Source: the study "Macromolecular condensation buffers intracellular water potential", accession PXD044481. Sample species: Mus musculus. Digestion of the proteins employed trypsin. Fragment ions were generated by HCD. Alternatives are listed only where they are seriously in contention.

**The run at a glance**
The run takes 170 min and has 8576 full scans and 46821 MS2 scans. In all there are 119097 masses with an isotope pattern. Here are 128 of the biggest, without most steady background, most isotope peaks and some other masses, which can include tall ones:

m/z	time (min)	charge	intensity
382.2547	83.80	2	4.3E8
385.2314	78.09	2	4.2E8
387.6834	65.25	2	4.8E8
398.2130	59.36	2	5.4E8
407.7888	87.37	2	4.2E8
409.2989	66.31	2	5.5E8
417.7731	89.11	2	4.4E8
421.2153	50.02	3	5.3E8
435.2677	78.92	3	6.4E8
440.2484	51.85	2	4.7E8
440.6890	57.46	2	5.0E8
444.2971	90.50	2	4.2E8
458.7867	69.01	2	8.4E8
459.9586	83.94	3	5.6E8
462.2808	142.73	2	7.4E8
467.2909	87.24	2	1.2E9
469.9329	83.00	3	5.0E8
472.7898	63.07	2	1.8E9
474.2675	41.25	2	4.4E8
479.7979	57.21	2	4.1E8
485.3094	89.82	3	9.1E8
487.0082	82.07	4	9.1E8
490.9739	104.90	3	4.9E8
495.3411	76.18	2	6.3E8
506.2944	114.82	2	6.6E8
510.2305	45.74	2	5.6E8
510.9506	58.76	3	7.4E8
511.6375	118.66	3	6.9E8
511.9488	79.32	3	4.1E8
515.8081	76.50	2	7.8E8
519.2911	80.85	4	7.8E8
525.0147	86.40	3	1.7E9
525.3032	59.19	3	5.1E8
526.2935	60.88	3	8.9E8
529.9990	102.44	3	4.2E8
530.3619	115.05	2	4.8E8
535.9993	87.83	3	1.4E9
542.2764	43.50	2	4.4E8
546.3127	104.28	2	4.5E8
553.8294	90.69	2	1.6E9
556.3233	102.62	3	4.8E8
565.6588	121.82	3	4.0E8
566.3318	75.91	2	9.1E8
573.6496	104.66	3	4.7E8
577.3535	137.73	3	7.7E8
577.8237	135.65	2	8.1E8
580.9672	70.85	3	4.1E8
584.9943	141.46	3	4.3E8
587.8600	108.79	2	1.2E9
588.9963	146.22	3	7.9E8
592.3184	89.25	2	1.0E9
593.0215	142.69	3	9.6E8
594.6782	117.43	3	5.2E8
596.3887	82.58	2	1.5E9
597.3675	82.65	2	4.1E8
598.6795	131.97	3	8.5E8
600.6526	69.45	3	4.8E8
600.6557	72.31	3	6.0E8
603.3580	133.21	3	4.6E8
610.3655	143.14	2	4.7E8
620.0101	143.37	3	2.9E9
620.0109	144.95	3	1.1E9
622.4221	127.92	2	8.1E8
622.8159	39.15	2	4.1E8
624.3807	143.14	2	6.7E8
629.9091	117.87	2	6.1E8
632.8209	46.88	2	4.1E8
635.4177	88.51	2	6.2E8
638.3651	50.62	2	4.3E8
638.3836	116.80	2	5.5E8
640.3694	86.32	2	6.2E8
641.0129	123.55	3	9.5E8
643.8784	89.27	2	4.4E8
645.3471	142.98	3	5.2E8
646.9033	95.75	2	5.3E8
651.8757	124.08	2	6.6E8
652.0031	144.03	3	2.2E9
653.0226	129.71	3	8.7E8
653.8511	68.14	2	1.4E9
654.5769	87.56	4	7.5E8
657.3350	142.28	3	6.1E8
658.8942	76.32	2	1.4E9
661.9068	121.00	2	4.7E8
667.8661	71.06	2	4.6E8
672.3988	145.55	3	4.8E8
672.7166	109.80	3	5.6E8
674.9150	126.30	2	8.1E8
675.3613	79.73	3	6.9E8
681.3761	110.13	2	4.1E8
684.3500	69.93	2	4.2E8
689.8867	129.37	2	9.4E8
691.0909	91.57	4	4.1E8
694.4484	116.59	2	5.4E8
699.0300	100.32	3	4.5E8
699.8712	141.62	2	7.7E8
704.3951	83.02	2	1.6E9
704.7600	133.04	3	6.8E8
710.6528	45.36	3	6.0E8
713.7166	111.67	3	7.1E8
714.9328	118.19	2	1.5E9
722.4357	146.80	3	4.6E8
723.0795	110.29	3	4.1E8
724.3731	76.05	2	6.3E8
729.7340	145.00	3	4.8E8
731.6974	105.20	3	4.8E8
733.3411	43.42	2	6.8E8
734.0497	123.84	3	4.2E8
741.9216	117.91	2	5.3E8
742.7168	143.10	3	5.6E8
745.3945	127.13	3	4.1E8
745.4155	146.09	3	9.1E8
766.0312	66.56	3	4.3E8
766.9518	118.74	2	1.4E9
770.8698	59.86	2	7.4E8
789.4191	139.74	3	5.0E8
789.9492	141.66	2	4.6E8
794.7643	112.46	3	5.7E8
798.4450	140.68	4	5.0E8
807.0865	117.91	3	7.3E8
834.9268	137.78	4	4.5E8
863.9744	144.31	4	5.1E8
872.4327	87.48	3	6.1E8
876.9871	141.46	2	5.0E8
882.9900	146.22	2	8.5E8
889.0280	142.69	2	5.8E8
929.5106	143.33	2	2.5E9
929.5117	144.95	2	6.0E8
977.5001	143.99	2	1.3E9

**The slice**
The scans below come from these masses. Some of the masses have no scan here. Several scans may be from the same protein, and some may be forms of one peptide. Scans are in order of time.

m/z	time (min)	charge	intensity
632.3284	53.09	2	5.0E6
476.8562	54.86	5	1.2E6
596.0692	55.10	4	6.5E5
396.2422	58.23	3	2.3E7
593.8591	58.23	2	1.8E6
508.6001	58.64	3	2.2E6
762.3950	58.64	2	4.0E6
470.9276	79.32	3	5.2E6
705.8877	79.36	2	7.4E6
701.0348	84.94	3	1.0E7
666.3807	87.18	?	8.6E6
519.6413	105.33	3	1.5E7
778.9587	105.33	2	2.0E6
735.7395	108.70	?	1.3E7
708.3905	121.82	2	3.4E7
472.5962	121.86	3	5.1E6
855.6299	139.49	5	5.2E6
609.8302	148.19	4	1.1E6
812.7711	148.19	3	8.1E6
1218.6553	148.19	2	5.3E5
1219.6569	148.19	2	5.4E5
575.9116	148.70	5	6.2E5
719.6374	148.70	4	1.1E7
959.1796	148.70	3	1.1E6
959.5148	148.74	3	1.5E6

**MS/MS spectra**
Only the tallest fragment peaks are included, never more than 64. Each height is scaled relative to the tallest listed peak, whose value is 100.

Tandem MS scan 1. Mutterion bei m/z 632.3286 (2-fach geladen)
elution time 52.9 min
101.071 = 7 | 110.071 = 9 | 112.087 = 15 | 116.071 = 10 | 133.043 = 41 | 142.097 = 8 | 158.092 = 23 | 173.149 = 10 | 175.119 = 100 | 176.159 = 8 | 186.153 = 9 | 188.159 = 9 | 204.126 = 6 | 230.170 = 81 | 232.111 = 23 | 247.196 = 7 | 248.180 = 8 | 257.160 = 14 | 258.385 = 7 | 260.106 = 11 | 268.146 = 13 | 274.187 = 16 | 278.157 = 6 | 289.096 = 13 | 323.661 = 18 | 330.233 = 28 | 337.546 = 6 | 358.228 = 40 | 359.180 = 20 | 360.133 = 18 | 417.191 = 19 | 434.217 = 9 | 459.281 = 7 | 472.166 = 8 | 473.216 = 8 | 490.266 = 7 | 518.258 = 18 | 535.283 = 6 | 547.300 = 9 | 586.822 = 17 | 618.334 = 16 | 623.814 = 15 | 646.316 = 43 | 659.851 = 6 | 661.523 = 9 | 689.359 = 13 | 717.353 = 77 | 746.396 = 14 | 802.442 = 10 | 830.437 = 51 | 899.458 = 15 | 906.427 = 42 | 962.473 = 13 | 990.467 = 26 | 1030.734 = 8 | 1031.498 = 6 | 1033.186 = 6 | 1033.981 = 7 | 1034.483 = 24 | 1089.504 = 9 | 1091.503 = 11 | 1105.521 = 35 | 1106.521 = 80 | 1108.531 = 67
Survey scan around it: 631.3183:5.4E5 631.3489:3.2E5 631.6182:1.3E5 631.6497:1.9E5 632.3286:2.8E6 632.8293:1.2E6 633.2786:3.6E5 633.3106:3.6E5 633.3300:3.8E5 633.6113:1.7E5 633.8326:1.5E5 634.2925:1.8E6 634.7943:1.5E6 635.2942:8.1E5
Fragment annotation: imm. Q 101.071, imm. R-NH3 112.087, imm. C(cam) 133.043, y1-NH3 158.092, y1 175.119, cleaved tag 230.170, int(C[Carbamidomethyl]V-CO) 232.111, y2-NH3 257.160, int(C[Carbamidomethyl]V) 260.106, y2 274.187, int(C[Carbamidomethyl]Q) 289.096, a1 330.233, b1 358.228, int(C[Carbamidomethyl]QA) 360.133, y3-NH3 417.191, y3 434.217, int(C[Carbamidomethyl]QAL) 473.216, a2 490.266, b2 518.258, y4 547.300, y5 618.334, prec-NH3++ 623.814, b3 646.316, a4 689.359, b4 717.353, y6 746.396, a5 802.442, b5 830.437, y7 906.427, a6 962.473, b6 990.467
Top candidate: [TMT6plex]-QC[Carbamidomethyl]QALC[Carbamidomethyl]VR
Match confidence: 99%
Source protein: Ras and Rab interactor 1 (Rin1, Q921Q7)

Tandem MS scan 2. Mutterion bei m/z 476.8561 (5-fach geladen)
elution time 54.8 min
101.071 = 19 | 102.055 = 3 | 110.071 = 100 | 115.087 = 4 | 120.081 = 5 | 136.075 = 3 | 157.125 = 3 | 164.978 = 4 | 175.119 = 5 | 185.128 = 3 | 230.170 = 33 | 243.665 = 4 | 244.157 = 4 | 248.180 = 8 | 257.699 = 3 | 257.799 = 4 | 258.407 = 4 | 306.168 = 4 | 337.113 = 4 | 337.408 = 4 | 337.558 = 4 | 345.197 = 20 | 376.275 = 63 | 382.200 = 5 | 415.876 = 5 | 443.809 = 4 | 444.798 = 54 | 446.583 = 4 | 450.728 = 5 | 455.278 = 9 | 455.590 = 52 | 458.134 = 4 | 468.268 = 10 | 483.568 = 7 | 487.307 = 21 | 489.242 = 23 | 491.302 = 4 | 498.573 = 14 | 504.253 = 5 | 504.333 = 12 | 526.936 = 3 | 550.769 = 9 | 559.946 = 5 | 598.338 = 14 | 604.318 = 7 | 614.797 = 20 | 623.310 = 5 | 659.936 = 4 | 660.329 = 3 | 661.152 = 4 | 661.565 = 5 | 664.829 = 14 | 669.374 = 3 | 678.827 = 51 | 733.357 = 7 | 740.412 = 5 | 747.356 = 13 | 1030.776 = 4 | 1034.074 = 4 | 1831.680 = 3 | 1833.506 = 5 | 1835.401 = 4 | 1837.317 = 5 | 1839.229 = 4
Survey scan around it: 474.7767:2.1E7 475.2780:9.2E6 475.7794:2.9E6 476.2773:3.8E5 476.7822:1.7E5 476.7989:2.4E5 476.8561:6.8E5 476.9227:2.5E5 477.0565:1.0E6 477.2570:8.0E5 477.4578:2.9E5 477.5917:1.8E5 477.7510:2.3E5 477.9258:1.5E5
Fragment annotation: imm. Q 101.071, imm. E 102.055, imm. H 110.071, imm. F 120.081, int(IA) 185.128, cleaved tag 230.170, y2-NH3++ 244.157, b1 345.197, y1 376.275, b4++ 382.200, b5++ 450.728, y2-NH3 487.307, b10+++ 498.573, y2 504.333, b7++ 550.769, b12+++ 559.946, b8++ 614.797, b9++ 678.827, b10++ 747.356
Top candidate: [TMT6plex]-DFRDHAEQQHIAAQQK[TMT6plex]
Match confidence: 99%
Source protein: SOSS complex subunit C (Inip, Q3TXT3)

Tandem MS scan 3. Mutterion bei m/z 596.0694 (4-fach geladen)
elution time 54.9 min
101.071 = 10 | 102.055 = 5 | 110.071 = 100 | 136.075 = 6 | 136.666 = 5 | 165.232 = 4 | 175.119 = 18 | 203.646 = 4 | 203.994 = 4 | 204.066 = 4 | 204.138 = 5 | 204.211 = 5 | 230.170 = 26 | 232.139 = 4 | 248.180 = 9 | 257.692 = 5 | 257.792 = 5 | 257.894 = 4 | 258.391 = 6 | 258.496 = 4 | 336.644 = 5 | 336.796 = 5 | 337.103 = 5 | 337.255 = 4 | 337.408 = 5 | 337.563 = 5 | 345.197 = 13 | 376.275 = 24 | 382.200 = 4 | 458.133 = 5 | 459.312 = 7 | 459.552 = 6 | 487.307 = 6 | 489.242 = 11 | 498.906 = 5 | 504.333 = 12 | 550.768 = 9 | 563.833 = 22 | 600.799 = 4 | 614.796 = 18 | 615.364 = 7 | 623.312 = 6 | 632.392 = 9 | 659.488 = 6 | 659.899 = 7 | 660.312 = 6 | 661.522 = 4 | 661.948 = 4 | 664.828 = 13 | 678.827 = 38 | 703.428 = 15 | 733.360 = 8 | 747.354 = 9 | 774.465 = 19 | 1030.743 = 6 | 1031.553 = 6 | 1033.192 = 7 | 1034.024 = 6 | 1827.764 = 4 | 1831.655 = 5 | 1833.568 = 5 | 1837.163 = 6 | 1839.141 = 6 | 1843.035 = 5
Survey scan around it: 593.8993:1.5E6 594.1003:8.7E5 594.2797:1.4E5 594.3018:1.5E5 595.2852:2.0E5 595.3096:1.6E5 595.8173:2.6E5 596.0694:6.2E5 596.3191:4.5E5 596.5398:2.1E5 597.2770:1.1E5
Fragment annotation: imm. Q 101.071, imm. E 102.055, imm. H 110.071, cleaved tag 230.170, b1 345.197, y1 376.275, b4++ 382.200, y2-NH3 487.307, y2 504.333, b7++ 550.768, b8++ 614.796, y3-NH3 615.364, y3 632.392, b9++ 678.827, y4 703.428, b10++ 747.354, y5 774.465
Top candidate: [TMT6plex]-DFRDHAEQQHIAAQQK[TMT6plex] via the M+1 peak
Match confidence: 99%
Source protein: SOSS complex subunit C (Inip, Q3TXT3)

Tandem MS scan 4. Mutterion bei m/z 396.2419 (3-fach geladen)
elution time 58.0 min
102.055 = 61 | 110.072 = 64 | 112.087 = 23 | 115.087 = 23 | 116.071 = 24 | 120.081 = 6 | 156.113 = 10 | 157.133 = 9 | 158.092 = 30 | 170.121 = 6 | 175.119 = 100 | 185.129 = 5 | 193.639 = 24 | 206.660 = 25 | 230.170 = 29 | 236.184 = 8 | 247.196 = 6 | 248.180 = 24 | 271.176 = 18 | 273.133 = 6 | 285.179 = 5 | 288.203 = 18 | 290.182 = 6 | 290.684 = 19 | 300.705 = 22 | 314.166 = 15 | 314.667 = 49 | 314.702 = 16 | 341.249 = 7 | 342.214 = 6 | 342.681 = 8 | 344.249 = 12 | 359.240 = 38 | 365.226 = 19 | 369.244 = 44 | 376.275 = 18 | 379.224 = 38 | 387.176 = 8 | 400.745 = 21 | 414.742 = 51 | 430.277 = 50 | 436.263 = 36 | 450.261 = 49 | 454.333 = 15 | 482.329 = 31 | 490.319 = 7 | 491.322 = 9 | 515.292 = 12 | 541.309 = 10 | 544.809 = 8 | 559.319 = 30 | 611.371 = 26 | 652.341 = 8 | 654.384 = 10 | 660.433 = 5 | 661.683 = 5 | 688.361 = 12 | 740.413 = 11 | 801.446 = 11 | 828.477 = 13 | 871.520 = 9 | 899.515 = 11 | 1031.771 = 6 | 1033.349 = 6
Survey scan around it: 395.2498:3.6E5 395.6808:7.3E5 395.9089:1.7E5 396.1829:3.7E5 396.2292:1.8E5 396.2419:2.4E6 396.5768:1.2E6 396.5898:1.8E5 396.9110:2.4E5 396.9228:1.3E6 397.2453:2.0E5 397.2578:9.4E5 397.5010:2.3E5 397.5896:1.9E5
Fragment annotation: imm. E 102.055, imm. R-NH3 112.087, int(AL-CO) 157.133, y1-NH3 158.092, y1 175.119, int(AL) 185.129, b1++ 193.639, cleaved tag 230.170, y2-NH3 271.176, y2 288.203, b3++ 314.702, y3-NH3 342.214, y3 359.240, b4++ 379.224, b5++ 414.742, y4 430.277, b6++ 450.261, b2-NH3 482.329, y5-H2O 541.309, y5 559.319, b3-NH3 611.371, y6 688.361, b4-NH3 740.413, y7 801.446, b5 828.477, a6 871.520, b6 899.515
Top candidate: [TMT6plex]-RLEEAALR
Match confidence: 99%
Source protein: PAT complex subunit CCDC47 (Ccdc47, Q9D024)

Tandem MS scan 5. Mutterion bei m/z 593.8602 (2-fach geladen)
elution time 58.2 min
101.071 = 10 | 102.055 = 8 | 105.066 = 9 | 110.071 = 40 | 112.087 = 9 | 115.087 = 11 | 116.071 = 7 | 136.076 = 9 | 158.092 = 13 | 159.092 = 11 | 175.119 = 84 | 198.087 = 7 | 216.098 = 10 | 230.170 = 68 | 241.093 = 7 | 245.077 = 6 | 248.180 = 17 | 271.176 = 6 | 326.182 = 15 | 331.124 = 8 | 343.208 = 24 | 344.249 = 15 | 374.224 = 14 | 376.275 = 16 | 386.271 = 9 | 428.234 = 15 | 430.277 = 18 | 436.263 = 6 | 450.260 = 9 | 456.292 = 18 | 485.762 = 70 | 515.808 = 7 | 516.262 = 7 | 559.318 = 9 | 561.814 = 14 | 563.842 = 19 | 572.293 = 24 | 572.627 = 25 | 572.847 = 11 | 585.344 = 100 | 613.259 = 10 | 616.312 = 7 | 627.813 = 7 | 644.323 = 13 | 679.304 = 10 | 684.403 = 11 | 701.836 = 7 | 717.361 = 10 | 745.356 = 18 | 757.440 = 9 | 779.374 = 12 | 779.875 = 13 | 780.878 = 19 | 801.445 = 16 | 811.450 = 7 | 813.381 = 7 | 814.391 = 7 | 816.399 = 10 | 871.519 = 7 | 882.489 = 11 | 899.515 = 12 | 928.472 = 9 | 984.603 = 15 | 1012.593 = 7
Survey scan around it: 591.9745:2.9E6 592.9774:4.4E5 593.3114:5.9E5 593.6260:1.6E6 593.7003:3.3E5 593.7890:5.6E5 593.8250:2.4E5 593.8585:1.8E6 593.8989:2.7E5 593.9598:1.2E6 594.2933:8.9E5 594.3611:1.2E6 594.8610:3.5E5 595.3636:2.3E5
Same neutral mass as scan 4, in a different charge state and at about the same time. Shared peaks include that scan's b6, b6++, y1, y4, y5 and y7.
Fragment annotation: imm. E 102.055, imm. R-NH3 112.087, y1-NH3 158.092, y1 175.119, cleaved tag 230.170, y2-NH3 271.176, b1 386.271, y4 430.277, b6++ 450.260, y5 559.318, prec-NH3++ 585.344, b4 757.440, y7 801.445, b5-NH3 811.450, a6 871.519, b6-NH3 882.489, b6 899.515, a7 984.603, b7 1012.593
Top candidate: [TMT6plex]-RLEEAALR
Match confidence: 98%
Source protein: PAT complex subunit CCDC47 (Ccdc47, Q9D024)

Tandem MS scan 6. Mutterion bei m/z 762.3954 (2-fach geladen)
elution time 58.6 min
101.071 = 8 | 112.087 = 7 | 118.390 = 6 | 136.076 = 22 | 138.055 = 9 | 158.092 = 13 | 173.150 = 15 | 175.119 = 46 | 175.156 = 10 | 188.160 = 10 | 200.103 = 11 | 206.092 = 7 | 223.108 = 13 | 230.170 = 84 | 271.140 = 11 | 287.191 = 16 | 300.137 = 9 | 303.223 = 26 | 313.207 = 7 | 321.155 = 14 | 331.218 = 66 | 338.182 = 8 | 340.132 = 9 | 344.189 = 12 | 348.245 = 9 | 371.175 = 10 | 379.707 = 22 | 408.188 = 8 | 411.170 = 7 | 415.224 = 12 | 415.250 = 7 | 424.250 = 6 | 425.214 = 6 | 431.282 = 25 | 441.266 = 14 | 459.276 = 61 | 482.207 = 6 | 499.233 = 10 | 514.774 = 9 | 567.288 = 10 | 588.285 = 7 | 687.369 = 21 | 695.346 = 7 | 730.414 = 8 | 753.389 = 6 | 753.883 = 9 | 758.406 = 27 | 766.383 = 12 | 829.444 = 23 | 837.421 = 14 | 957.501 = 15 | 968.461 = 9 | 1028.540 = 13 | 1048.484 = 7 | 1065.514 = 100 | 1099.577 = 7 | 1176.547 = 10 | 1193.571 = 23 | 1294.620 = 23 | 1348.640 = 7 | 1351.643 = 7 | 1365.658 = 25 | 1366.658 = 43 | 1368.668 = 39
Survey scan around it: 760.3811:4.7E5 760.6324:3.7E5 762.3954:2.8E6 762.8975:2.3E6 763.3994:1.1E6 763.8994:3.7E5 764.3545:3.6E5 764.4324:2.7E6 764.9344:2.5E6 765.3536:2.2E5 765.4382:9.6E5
Fragment annotation: imm. Q 101.071, imm. R-NH3 112.087, imm. Y 136.076, y1-NH3 158.092, y1 175.119, int(AQ) 200.103, cleaved tag 230.170, int(AAQ) 271.140, int(PMA) 300.137, a1 303.223, y2-NH3 321.155, b1 331.218, y2 338.182, int(PMAA) 371.175, y3-NH3 408.188, y3 425.214, a2 431.282, b2-H2O 441.266, b2 459.276, int(PMAAQ) 499.233, y5 567.288, y11-H2O++ 588.285, b4 687.369, y6 695.346, a5 730.414, prec-H2O++ 753.389, prec-NH3++ 753.883, b5 758.406, y7 766.383, b6 829.444, y8 837.421, b7 957.501, y9 968.461, b8 1028.540, y10-NH3 1048.484, y10 1065.514, b9 1099.577, y11-NH3 1176.547, y11 1193.571
Top candidate: [TMT6plex]-TQPMAAQAASYR
Match confidence: 99%
Source protein: RNA-binding protein 14 (Rbm14, Q8C2Q3)

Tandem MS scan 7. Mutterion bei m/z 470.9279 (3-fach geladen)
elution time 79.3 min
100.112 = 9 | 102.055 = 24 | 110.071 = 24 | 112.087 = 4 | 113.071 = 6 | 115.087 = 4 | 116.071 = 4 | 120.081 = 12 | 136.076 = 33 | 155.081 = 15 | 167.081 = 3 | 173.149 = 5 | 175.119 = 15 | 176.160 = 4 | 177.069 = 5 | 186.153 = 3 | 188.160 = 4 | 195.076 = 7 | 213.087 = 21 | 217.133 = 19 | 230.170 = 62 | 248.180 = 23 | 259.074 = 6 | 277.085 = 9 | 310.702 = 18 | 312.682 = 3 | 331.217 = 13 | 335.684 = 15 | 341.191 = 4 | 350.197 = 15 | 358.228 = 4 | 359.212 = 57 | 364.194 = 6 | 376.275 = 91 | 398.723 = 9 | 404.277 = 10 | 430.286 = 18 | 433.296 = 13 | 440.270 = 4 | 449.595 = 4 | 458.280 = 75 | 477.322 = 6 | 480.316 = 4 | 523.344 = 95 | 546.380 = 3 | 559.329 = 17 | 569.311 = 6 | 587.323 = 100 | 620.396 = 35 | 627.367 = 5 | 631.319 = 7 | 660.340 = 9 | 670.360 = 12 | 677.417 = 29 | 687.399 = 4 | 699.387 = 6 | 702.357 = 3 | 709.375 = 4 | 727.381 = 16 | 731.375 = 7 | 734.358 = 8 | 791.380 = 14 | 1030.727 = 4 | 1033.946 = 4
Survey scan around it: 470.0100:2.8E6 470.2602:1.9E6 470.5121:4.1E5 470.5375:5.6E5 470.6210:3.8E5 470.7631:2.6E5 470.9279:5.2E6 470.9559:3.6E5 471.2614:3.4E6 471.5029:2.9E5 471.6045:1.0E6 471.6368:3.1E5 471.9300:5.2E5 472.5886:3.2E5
Fragment annotation: imm. E 102.055, imm. F 120.081, int(GP) 155.081, cleaved tag 230.170, int(EM[Oxidation]-H2O) 259.074, int(EM[Oxidation]) 277.085, y3++ 310.702, a1 331.217, b1 359.212, y1 376.275, a2 430.286, b2-H2O 440.270, prec-CH4SO+++ 449.595, b2 458.280, y2 523.344, a3 559.329, b3-H2O 569.311, b3 587.323, y3 620.396, b4-CH4SO 670.360, y4 677.417, b5-CH4SO 727.381, b4 734.358, b5 791.380
Top candidate: [TMT6plex]-EVEM[Oxidation]GPFK[TMT6plex]
Match confidence: 99%
Source protein: Cullin-associated NEDD8-dissociated protein 1 (Cand1, Q6ZQ38) (or a close relative)

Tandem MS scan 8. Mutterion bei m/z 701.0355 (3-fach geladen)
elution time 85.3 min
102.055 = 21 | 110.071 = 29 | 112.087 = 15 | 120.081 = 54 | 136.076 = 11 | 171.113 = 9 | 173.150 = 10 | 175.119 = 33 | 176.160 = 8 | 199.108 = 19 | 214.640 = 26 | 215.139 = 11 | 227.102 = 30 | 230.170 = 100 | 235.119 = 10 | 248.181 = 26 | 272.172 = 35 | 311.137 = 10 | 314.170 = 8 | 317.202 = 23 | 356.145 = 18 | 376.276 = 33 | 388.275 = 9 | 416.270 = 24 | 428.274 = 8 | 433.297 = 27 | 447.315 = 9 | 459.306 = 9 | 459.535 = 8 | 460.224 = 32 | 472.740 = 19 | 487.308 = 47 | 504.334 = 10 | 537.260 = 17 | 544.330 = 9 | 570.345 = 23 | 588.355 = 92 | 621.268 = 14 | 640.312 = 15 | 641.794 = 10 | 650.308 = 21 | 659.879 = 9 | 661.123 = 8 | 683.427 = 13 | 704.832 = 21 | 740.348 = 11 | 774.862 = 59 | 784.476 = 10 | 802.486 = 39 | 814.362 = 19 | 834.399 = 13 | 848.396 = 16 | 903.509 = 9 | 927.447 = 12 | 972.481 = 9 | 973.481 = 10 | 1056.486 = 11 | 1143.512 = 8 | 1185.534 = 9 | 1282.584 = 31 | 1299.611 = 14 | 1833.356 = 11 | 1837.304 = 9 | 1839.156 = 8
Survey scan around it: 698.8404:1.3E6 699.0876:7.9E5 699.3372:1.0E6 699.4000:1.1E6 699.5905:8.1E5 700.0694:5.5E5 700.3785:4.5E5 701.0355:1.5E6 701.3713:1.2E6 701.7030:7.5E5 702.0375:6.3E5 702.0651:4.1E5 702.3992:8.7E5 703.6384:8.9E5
Fragment annotation: imm. E 102.055, imm. R-NH3 112.087, int(VA) 171.113, y1 175.119, int(TP) 199.108, y3++ 214.640, int(TI) 215.139, int(PE) 227.102, cleaved tag 230.170, y2 272.172, b1 317.202, int(PEE) 356.145, a2 388.275, b2 416.270, y3 428.274, y7++ 472.740, b3 487.308, y8++ 537.260, b4-H2O 570.345, b4 588.355, y10-NH3++ 641.794, y10++ 650.308, b5-H2O 683.427, b6-H2O 784.476, b6 802.486, y6-NH3 814.362, y7-NH3 927.447, y8-NH3 1056.486, y9-NH3 1185.534, y10-NH3 1282.584, y10 1299.611
Top candidate: [TMT6plex]-SVATITPEELNC[Carbamidomethyl]ERPR
Match confidence: 99%
Source protein: Peroxidasin homolog (Pxdn, Q3UQ28)

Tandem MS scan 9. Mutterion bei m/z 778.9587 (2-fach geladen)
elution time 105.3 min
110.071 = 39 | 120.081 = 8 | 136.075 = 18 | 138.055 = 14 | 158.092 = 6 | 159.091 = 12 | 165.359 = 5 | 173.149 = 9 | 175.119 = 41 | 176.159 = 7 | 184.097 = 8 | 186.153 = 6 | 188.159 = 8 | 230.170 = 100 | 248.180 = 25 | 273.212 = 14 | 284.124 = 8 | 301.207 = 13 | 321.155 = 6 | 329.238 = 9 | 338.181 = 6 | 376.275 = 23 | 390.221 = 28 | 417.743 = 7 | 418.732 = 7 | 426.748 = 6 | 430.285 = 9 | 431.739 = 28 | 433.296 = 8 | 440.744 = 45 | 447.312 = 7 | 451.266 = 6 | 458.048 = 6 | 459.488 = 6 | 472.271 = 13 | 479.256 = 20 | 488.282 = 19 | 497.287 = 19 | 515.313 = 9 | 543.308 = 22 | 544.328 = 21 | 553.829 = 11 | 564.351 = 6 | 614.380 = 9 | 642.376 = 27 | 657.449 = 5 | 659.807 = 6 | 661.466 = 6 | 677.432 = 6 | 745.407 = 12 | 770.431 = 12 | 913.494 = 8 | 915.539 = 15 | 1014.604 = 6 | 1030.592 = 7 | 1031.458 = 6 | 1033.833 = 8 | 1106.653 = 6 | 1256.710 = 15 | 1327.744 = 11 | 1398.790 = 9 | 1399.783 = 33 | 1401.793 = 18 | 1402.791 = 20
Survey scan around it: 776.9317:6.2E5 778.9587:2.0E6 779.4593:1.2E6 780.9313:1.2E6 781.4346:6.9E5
Fragment annotation: imm. H 110.071, imm. Y 136.075, y1-NH3 158.092, y1 175.119, cleaved tag 230.170, a1 273.212, b1 301.207, y2-NH3 321.155, y2 338.181, b6++ 390.221, b7-H2O++ 431.739, b7++ 440.744, y3 451.266, b3 472.271, b8-H2O++ 488.282, b8++ 497.287, a4 515.313, b4 543.308, b9++ 553.829, y4 564.351, a5 614.380, b5 642.376, y5 677.432, y7 915.539, y8 1014.604, b9 1106.653, y11 1256.710
Top candidate: [TMT6plex]-AGNAVHTLLLYR
Match confidence: 99%
Source protein: Palmitoyl thioesterase CPT1C (Cpt1c, Q8BGD5)

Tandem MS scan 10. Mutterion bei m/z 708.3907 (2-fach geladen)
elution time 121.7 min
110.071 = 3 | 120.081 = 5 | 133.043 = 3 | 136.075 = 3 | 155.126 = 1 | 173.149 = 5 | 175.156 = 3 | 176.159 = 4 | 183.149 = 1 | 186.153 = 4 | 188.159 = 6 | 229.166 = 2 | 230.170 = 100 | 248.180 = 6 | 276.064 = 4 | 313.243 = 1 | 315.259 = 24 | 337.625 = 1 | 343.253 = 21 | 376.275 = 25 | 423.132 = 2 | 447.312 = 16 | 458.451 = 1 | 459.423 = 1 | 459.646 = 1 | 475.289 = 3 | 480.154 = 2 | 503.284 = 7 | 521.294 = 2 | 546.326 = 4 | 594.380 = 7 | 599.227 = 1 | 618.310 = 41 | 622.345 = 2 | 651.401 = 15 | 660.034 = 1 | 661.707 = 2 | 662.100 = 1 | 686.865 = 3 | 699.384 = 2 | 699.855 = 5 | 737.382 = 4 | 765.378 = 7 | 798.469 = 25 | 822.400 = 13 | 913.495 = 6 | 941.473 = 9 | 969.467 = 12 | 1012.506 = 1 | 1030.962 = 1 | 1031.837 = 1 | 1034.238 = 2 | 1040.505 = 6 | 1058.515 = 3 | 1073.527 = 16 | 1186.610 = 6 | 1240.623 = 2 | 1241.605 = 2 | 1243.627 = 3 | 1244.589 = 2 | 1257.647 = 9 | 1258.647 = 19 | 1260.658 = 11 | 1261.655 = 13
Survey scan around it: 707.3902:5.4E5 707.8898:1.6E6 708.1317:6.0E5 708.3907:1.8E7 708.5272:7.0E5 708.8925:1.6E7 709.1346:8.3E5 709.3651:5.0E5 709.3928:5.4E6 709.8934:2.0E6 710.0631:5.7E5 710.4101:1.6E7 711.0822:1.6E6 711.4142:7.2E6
Fragment annotation: imm. F 120.081, imm. C(cam) 133.043, cleaved tag 230.170, int(C[Carbamidomethyl]D) 276.064, a1 315.259, b1 343.253, y1 376.275, int(C[Carbamidomethyl]DF) 423.132, y2 447.312, a2 475.289, int(C[Carbamidomethyl]DFG) 480.154, b2 503.284, y3 594.380, b3 618.310, y4 651.401, prec-H2O++ 699.384, a4 737.382, b4 765.378, y5 798.469, b5 822.400, y6 913.495, a6 941.473, b6 969.467, a7 1012.506, b7 1040.505, y7 1073.527
Top candidate: [TMT6plex]-IC[Carbamidomethyl]DFGFAK[TMT6plex]
Match confidence: 60%
Other possibilities: [TMT6plex]-LC[Carbamidomethyl]DFGFAK[TMT6plex] 40%
Source protein: Ribosomal protein S6 kinase alpha-1 (Rps6ka1, P18653) (or a close relative)

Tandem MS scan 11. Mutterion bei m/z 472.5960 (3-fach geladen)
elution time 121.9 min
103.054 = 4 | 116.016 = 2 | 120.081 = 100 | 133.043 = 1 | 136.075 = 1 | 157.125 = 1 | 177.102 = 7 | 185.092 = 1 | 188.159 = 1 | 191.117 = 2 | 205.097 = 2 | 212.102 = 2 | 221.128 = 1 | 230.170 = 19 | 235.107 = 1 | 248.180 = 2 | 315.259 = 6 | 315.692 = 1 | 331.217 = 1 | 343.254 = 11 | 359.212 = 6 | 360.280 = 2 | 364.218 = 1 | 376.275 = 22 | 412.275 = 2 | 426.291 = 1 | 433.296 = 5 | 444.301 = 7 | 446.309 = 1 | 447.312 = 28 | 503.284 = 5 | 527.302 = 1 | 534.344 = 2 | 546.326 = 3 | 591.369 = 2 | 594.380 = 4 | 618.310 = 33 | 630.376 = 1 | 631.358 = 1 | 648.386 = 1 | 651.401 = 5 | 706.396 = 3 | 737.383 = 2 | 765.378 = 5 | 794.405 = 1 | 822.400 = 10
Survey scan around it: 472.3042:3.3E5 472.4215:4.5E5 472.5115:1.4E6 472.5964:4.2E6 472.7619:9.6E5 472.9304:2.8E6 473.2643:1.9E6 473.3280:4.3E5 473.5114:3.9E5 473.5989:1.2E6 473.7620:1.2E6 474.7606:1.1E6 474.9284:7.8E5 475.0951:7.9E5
Fragment annotation: imm. F 120.081, imm. C(cam) 133.043, int(FG-CO) 177.102, int(FG) 205.097, cleaved tag 230.170, a1 315.259, b1 343.254, y1 376.275, y2 447.312, b2 503.284, y3 594.380, b3 618.310, y4 651.401, a4 737.383, b4 765.378, a5 794.405, b5 822.400
Top candidate: [TMT6plex]-IC[Carbamidomethyl]DFGFAK[TMT6plex]
Match confidence: 60%
Other possibilities: [TMT6plex]-LC[Carbamidomethyl]DFGFAK[TMT6plex] 40%
Source protein: Ribosomal protein S6 kinase alpha-1 (Rps6ka1, P18653) (or a close relative)
Likely co-fragmented peptide: [TMT6plex]-LTFDTTFSPNTGK[TMT6plex], 4+, precursor 472.51. Ions: y2 433.296, b2 444.301, y3 534.344, b3 591.369, y4 648.386, b4 706.396

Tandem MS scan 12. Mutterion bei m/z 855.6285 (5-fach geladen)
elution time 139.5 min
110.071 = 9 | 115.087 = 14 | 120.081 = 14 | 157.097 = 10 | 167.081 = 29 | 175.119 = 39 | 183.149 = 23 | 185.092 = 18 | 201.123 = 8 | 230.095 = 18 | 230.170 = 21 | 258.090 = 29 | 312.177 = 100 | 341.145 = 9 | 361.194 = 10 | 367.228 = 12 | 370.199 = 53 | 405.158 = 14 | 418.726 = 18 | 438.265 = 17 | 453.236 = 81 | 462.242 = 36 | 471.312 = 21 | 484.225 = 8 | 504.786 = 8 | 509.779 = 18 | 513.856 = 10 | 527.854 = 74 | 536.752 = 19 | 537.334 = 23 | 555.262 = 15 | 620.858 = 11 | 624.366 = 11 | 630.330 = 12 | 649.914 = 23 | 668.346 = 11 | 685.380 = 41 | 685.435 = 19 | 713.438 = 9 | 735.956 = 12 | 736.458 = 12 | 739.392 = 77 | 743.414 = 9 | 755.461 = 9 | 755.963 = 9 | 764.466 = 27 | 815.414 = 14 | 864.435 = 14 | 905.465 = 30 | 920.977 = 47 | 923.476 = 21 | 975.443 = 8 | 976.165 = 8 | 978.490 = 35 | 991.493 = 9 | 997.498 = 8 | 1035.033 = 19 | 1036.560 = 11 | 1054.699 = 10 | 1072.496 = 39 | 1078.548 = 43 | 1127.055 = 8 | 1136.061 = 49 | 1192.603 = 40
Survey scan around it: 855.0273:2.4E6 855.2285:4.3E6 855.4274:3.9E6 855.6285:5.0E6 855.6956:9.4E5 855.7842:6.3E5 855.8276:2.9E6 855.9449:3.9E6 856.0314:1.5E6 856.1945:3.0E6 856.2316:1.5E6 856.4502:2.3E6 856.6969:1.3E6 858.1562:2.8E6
Fragment annotation: imm. H 110.071, imm. F 120.081, y1 175.119, cleaved tag 230.170, y2 312.177, int(PC[Carbamidomethyl]F) 405.158, b5++ 471.312, y4 484.225, b6++ 527.854, y9++ 536.752, y5 555.262, b8++ 649.914, y6 668.346, b9++ 685.435, b10++ 735.956, b10++ iso1 736.458, b11-H2O++ 755.461, b11-H2O++ iso1 755.963, b11++ 764.466, y7 815.414, y8 975.443, b6 1054.699, y9 1072.496
Top candidate: [TMT6plex]-SGK[TMT6plex]PLLPFATGPPTEC[Carbamidomethyl]M[Oxidation]RDENESPIPC[Carbamidomethyl]FLAGDHR via the M+3 peak
Match confidence: 45%
Other possibilities: [TMT6plex]-SGK[TMT6plex]PLLPFATGP[Oxidation]PTEC[Carbamidomethyl]MRDENESPIPC[Carbamidomethyl]FLAGDHR via the M+3 peak 15%; [TMT6plex]-SGK[TMT6plex]PLLPFATGPP[Oxidation]TEC[Carbamidomethyl]MRDENESPIPC[Carbamidomethyl]FLAGDHR via the M+3 peak 15%; [TMT6plex]-SGK[TMT6plex]PLLPFATGPPTEC[Carbamidomethyl]MRDENESP[Oxidation]IPC[Carbamidomethyl]FLAGDHR via the M+3 peak 15%
Source protein: Peroxidasin homolog (Pxdn, Q3UQ28)

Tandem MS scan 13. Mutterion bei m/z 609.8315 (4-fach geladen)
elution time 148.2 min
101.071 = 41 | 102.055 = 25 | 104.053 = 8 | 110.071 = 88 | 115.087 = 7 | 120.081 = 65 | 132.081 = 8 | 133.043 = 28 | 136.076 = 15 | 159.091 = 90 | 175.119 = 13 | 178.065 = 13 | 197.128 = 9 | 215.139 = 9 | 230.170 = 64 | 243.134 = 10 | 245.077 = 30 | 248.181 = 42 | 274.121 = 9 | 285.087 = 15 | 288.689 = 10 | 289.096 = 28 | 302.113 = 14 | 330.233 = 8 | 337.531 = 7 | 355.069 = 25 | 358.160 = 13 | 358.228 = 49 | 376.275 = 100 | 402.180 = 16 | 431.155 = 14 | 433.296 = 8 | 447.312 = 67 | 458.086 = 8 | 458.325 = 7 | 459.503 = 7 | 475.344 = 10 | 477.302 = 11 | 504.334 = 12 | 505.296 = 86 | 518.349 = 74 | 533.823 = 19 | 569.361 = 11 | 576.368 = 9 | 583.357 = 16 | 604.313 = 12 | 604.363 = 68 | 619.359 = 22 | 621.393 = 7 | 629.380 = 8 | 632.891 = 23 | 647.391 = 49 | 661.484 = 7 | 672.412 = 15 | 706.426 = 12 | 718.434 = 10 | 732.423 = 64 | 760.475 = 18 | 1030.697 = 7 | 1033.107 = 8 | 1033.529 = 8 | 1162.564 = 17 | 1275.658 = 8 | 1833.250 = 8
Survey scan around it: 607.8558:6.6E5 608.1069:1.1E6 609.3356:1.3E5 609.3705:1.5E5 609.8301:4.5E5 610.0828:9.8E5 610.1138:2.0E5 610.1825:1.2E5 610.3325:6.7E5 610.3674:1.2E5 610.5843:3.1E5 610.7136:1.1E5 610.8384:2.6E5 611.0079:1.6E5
Fragment annotation: imm. Q 101.071, imm. E 102.055, imm. F 120.081, imm. C(cam) 133.043, imm. W 159.091, int(EL-CO) 215.139, cleaved tag 230.170, int(EL) 243.134, int(DE) 245.077, int(LC[Carbamidomethyl]) 274.121, int(C[Carbamidomethyl]Q) 289.096, int(WD) 302.113, a1 330.233, int(DEL) 358.160, b1 358.228, y1 376.275, int(LC[Carbamidomethyl]Q) 402.180, int(WDE) 431.155, y2 447.312, a2 477.302, b2 505.296, y3 518.349, a3 576.368, b3 604.363, y4-H2O 629.380, y4 647.391, b4 732.423, y5 760.475, b6 1033.529, b7 1162.564, b8 1275.658
Top candidate: [TMT6plex]-QFVQWDELLC[Carbamidomethyl]QLEAAK[TMT6plex]
Match confidence: 99%
Source protein: Dynactin subunit 3 (Dctn3, Q9Z0Y1)

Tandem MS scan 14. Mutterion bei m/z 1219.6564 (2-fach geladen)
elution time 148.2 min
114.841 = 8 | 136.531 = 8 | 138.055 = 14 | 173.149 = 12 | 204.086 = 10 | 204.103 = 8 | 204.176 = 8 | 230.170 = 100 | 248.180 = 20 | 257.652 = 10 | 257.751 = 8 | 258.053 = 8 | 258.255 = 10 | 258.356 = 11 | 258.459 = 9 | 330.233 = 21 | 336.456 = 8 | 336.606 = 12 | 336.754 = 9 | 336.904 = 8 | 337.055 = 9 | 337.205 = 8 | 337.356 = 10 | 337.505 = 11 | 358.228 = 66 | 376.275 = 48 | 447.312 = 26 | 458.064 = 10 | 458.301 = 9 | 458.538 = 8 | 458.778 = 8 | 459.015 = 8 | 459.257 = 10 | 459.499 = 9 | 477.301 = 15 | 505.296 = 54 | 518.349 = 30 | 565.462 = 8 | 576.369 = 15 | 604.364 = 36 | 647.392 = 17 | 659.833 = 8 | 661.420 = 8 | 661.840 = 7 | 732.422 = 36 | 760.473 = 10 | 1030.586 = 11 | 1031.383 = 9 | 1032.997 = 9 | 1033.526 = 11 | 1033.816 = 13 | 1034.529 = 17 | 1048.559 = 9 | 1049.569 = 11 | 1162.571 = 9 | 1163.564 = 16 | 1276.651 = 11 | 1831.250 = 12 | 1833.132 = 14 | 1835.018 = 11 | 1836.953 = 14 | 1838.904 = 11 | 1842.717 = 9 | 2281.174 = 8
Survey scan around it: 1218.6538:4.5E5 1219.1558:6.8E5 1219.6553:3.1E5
Fragment annotation: cleaved tag 230.170, a1 330.233, b1 358.228, y1 376.275, y2 447.312, a2 477.301, b2 505.296, y3 518.349, a3 576.369, b3 604.364, y4 647.392, b4 732.422, y5 760.473, b6 1033.526, b6 iso1 1034.529, y7 1048.559, y7 iso1 1049.569, b7 1162.571, b7 iso1 1163.564
Top candidate: [TMT6plex]-QFVQWDELLC[Carbamidomethyl]QLEAAK[TMT6plex] via the M+2 peak
Match confidence: 99%
Source protein: Dynactin subunit 3 (Dctn3, Q9Z0Y1)

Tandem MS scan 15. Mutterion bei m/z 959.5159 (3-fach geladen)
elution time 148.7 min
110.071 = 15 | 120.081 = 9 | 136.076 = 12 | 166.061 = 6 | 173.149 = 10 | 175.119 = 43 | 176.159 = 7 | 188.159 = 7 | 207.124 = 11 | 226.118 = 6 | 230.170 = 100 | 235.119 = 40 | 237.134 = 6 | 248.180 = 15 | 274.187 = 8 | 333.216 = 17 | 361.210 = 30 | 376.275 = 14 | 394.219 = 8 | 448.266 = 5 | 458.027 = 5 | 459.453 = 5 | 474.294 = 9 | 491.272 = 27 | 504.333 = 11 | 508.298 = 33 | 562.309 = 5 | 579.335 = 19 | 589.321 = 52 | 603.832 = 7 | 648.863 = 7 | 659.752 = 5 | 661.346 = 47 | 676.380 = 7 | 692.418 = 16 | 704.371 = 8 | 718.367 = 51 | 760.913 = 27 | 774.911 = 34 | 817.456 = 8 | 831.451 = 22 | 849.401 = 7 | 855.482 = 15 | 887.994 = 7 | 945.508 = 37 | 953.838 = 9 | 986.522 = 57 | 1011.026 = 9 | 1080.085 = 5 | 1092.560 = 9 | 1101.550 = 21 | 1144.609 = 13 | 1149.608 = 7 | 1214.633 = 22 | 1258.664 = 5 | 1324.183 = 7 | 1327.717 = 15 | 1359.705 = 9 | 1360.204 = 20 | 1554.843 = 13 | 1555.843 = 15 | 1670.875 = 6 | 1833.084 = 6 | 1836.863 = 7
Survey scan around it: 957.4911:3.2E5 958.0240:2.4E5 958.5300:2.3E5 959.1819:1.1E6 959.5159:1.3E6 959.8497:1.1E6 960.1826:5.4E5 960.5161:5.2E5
Fragment annotation: imm. H 110.071, imm. Y 136.076, y1 175.119, int(PH-CO) 207.124, cleaved tag 230.170, int(PH) 235.119, int(HV) 237.134, y2 274.187, a1 333.216, b1 361.210, y3-NH3 394.219, b2 474.294, y4-NH3 491.272, y4 508.298, y5-NH3 562.309, y5 579.335, b3 589.321, b6++ 603.832, b7++ 661.346, y6 692.418, b4 718.367, b9++ 774.911, b10++ 831.451, b5 849.401, y7 855.482, b11++ 887.994, b12++ 945.508, y8 986.522, b13++ 1011.026, b14++ 1092.560, y9 1101.550, y10 1214.633, y11 1327.717, y13 1554.843, y13 iso1 1555.843
Top candidate: [TMT6plex]-MLDEMK[TMT6plex]DNLLLDMYLAPHVR via the M+1 peak
Match confidence: 99%
Source protein: COP9 signalosome complex subunit 1 (Gps1, Q99LD4)

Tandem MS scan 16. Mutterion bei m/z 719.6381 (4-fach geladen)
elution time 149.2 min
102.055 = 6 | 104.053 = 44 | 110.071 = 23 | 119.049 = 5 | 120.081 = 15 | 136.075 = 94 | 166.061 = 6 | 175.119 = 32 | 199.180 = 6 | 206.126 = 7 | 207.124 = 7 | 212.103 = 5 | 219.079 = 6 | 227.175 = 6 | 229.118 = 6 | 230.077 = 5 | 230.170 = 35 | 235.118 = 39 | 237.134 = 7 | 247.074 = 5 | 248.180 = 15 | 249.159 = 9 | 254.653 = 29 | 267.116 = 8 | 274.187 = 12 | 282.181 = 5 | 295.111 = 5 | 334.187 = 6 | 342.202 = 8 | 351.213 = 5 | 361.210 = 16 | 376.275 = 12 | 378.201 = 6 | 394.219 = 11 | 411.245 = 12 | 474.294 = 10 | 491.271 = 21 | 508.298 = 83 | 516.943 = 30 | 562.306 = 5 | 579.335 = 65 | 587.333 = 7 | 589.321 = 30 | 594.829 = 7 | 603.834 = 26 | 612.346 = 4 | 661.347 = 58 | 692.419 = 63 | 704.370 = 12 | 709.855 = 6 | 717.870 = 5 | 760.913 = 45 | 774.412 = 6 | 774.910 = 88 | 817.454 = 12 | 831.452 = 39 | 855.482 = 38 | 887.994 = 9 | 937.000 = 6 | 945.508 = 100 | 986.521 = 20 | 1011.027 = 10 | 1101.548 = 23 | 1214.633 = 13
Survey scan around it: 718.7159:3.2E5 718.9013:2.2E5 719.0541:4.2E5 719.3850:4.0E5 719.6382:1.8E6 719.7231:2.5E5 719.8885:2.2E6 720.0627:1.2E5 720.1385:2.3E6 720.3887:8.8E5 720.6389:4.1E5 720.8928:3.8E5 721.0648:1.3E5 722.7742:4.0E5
Fragment annotation: imm. E 102.055, imm. M 104.053, imm. H 110.071, imm. Y 136.075, y1 175.119, int(LL-CO) 199.180, y3++ 206.126, int(PH-CO) 207.124, int(DM-CO) 219.079, int(LL) 227.175, int(LD) 229.118, int(DN) 230.077, cleaved tag 230.170, int(PH) 235.118, int(HV) 237.134, int(DM) 247.074, y4++ 254.653, int(MY-CO) 267.116, y2 274.187, int(LAP) 282.181, int(MY) 295.111, int(PHV) 334.187, int(LLD) 342.202, b1 361.210, y3-NH3 394.219, y3 411.245, b2 474.294, y4-NH3 491.271, y4 508.298, y5-NH3 562.306, y5 579.335, int(K[TMT6plex]DN) 587.333, b3 589.321, b6-H2O++ 594.829, b6++ 603.834, b7++ 661.347, y6 692.419, b8-NH3++ 709.855, b9++ 774.910, b10++ 831.452, y7 855.482, b11++ 887.994, b12-NH3++ 937.000, b12++ 945.508, y8 986.521, b13++ 1011.027, y9 1101.548, y10 1214.633
Top candidate: [TMT6plex]-MLDEMK[TMT6plex]DNLLLDMYLAPHVR
Match confidence: 99%
Source protein: COP9 signalosome complex subunit 1 (Gps1, Q99LD4)

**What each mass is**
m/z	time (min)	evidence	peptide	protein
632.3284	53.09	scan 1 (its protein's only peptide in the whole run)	[TMT6plex]-QC[Carbamidomethyl]QALC[Carbamidomethyl]VR	Rin1 (rests on one peptide)
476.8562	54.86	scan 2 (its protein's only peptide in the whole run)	[TMT6plex]-DFRDHAEQQHIAAQQK[TMT6plex]	Inip (rests on one peptide)
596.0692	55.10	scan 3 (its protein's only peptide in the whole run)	[TMT6plex]-DFRDHAEQQHIAAQQK[TMT6plex] via the M+1 peak	Inip (rests on one peptide)
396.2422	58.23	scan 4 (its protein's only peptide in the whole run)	[TMT6plex]-RLEEAALR	Ccdc47 (rests on one peptide)
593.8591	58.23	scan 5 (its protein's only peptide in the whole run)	[TMT6plex]-RLEEAALR	Ccdc47 (rests on one peptide)
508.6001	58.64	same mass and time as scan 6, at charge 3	[TMT6plex]-TQPMAAQAASYR	Rbm14
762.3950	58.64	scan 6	[TMT6plex]-TQPMAAQAASYR	Rbm14
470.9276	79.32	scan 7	[TMT6plex]-EVEM[Oxidation]GPFK[TMT6plex]	Cand1 (or a close relative)
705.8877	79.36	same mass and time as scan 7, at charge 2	[TMT6plex]-EVEM[Oxidation]GPFK[TMT6plex]	Cand1 (or a close relative)
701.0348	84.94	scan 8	[TMT6plex]-SVATITPEELNC[Carbamidomethyl]ERPR	Pxdn
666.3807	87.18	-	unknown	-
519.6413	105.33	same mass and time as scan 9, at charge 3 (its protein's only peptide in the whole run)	[TMT6plex]-AGNAVHTLLLYR	Cpt1c (rests on one peptide)
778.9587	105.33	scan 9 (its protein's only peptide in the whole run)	[TMT6plex]-AGNAVHTLLLYR	Cpt1c (rests on one peptide)
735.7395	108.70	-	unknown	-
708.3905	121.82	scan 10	[TMT6plex]-IC[Carbamidomethyl]DFGFAK[TMT6plex] (I or L uncertain)	Rps6ka1 (or a close relative)
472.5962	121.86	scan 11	[TMT6plex]-IC[Carbamidomethyl]DFGFAK[TMT6plex] (I or L uncertain)	Rps6ka1 (or a close relative)
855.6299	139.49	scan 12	[TMT6plex]-SGK[TMT6plex]PLLPFATGPPTEC[Carbamidomethyl]M[Oxidation]RDENESPIPC[Carbamidomethyl]FLAGDHR via the M+3 peak (site uncertain)	Pxdn
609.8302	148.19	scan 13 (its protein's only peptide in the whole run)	[TMT6plex]-QFVQWDELLC[Carbamidomethyl]QLEAAK[TMT6plex]	Dctn3 (rests on one peptide)
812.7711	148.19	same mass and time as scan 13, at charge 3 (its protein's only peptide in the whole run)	[TMT6plex]-QFVQWDELLC[Carbamidomethyl]QLEAAK[TMT6plex]	Dctn3 (rests on one peptide)
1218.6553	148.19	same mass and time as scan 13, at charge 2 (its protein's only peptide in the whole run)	[TMT6plex]-QFVQWDELLC[Carbamidomethyl]QLEAAK[TMT6plex]	Dctn3 (rests on one peptide)
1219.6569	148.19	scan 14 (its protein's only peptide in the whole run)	[TMT6plex]-QFVQWDELLC[Carbamidomethyl]QLEAAK[TMT6plex] via the M+2 peak	Dctn3 (rests on one peptide)
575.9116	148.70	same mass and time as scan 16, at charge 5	[TMT6plex]-MLDEMK[TMT6plex]DNLLLDMYLAPHVR	Gps1
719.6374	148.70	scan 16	[TMT6plex]-MLDEMK[TMT6plex]DNLLLDMYLAPHVR	Gps1
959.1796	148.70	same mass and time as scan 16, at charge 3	[TMT6plex]-MLDEMK[TMT6plex]DNLLLDMYLAPHVR	Gps1
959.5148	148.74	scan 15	[TMT6plex]-MLDEMK[TMT6plex]DNLLLDMYLAPHVR via the M+1 peak	Gps1

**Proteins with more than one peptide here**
- Scans 8 and 12: 2 peptides of Peroxidasin homolog (Pxdn, Q3UQ28). These scans cover residues 229-244 and 941-974 of its 1475 residues.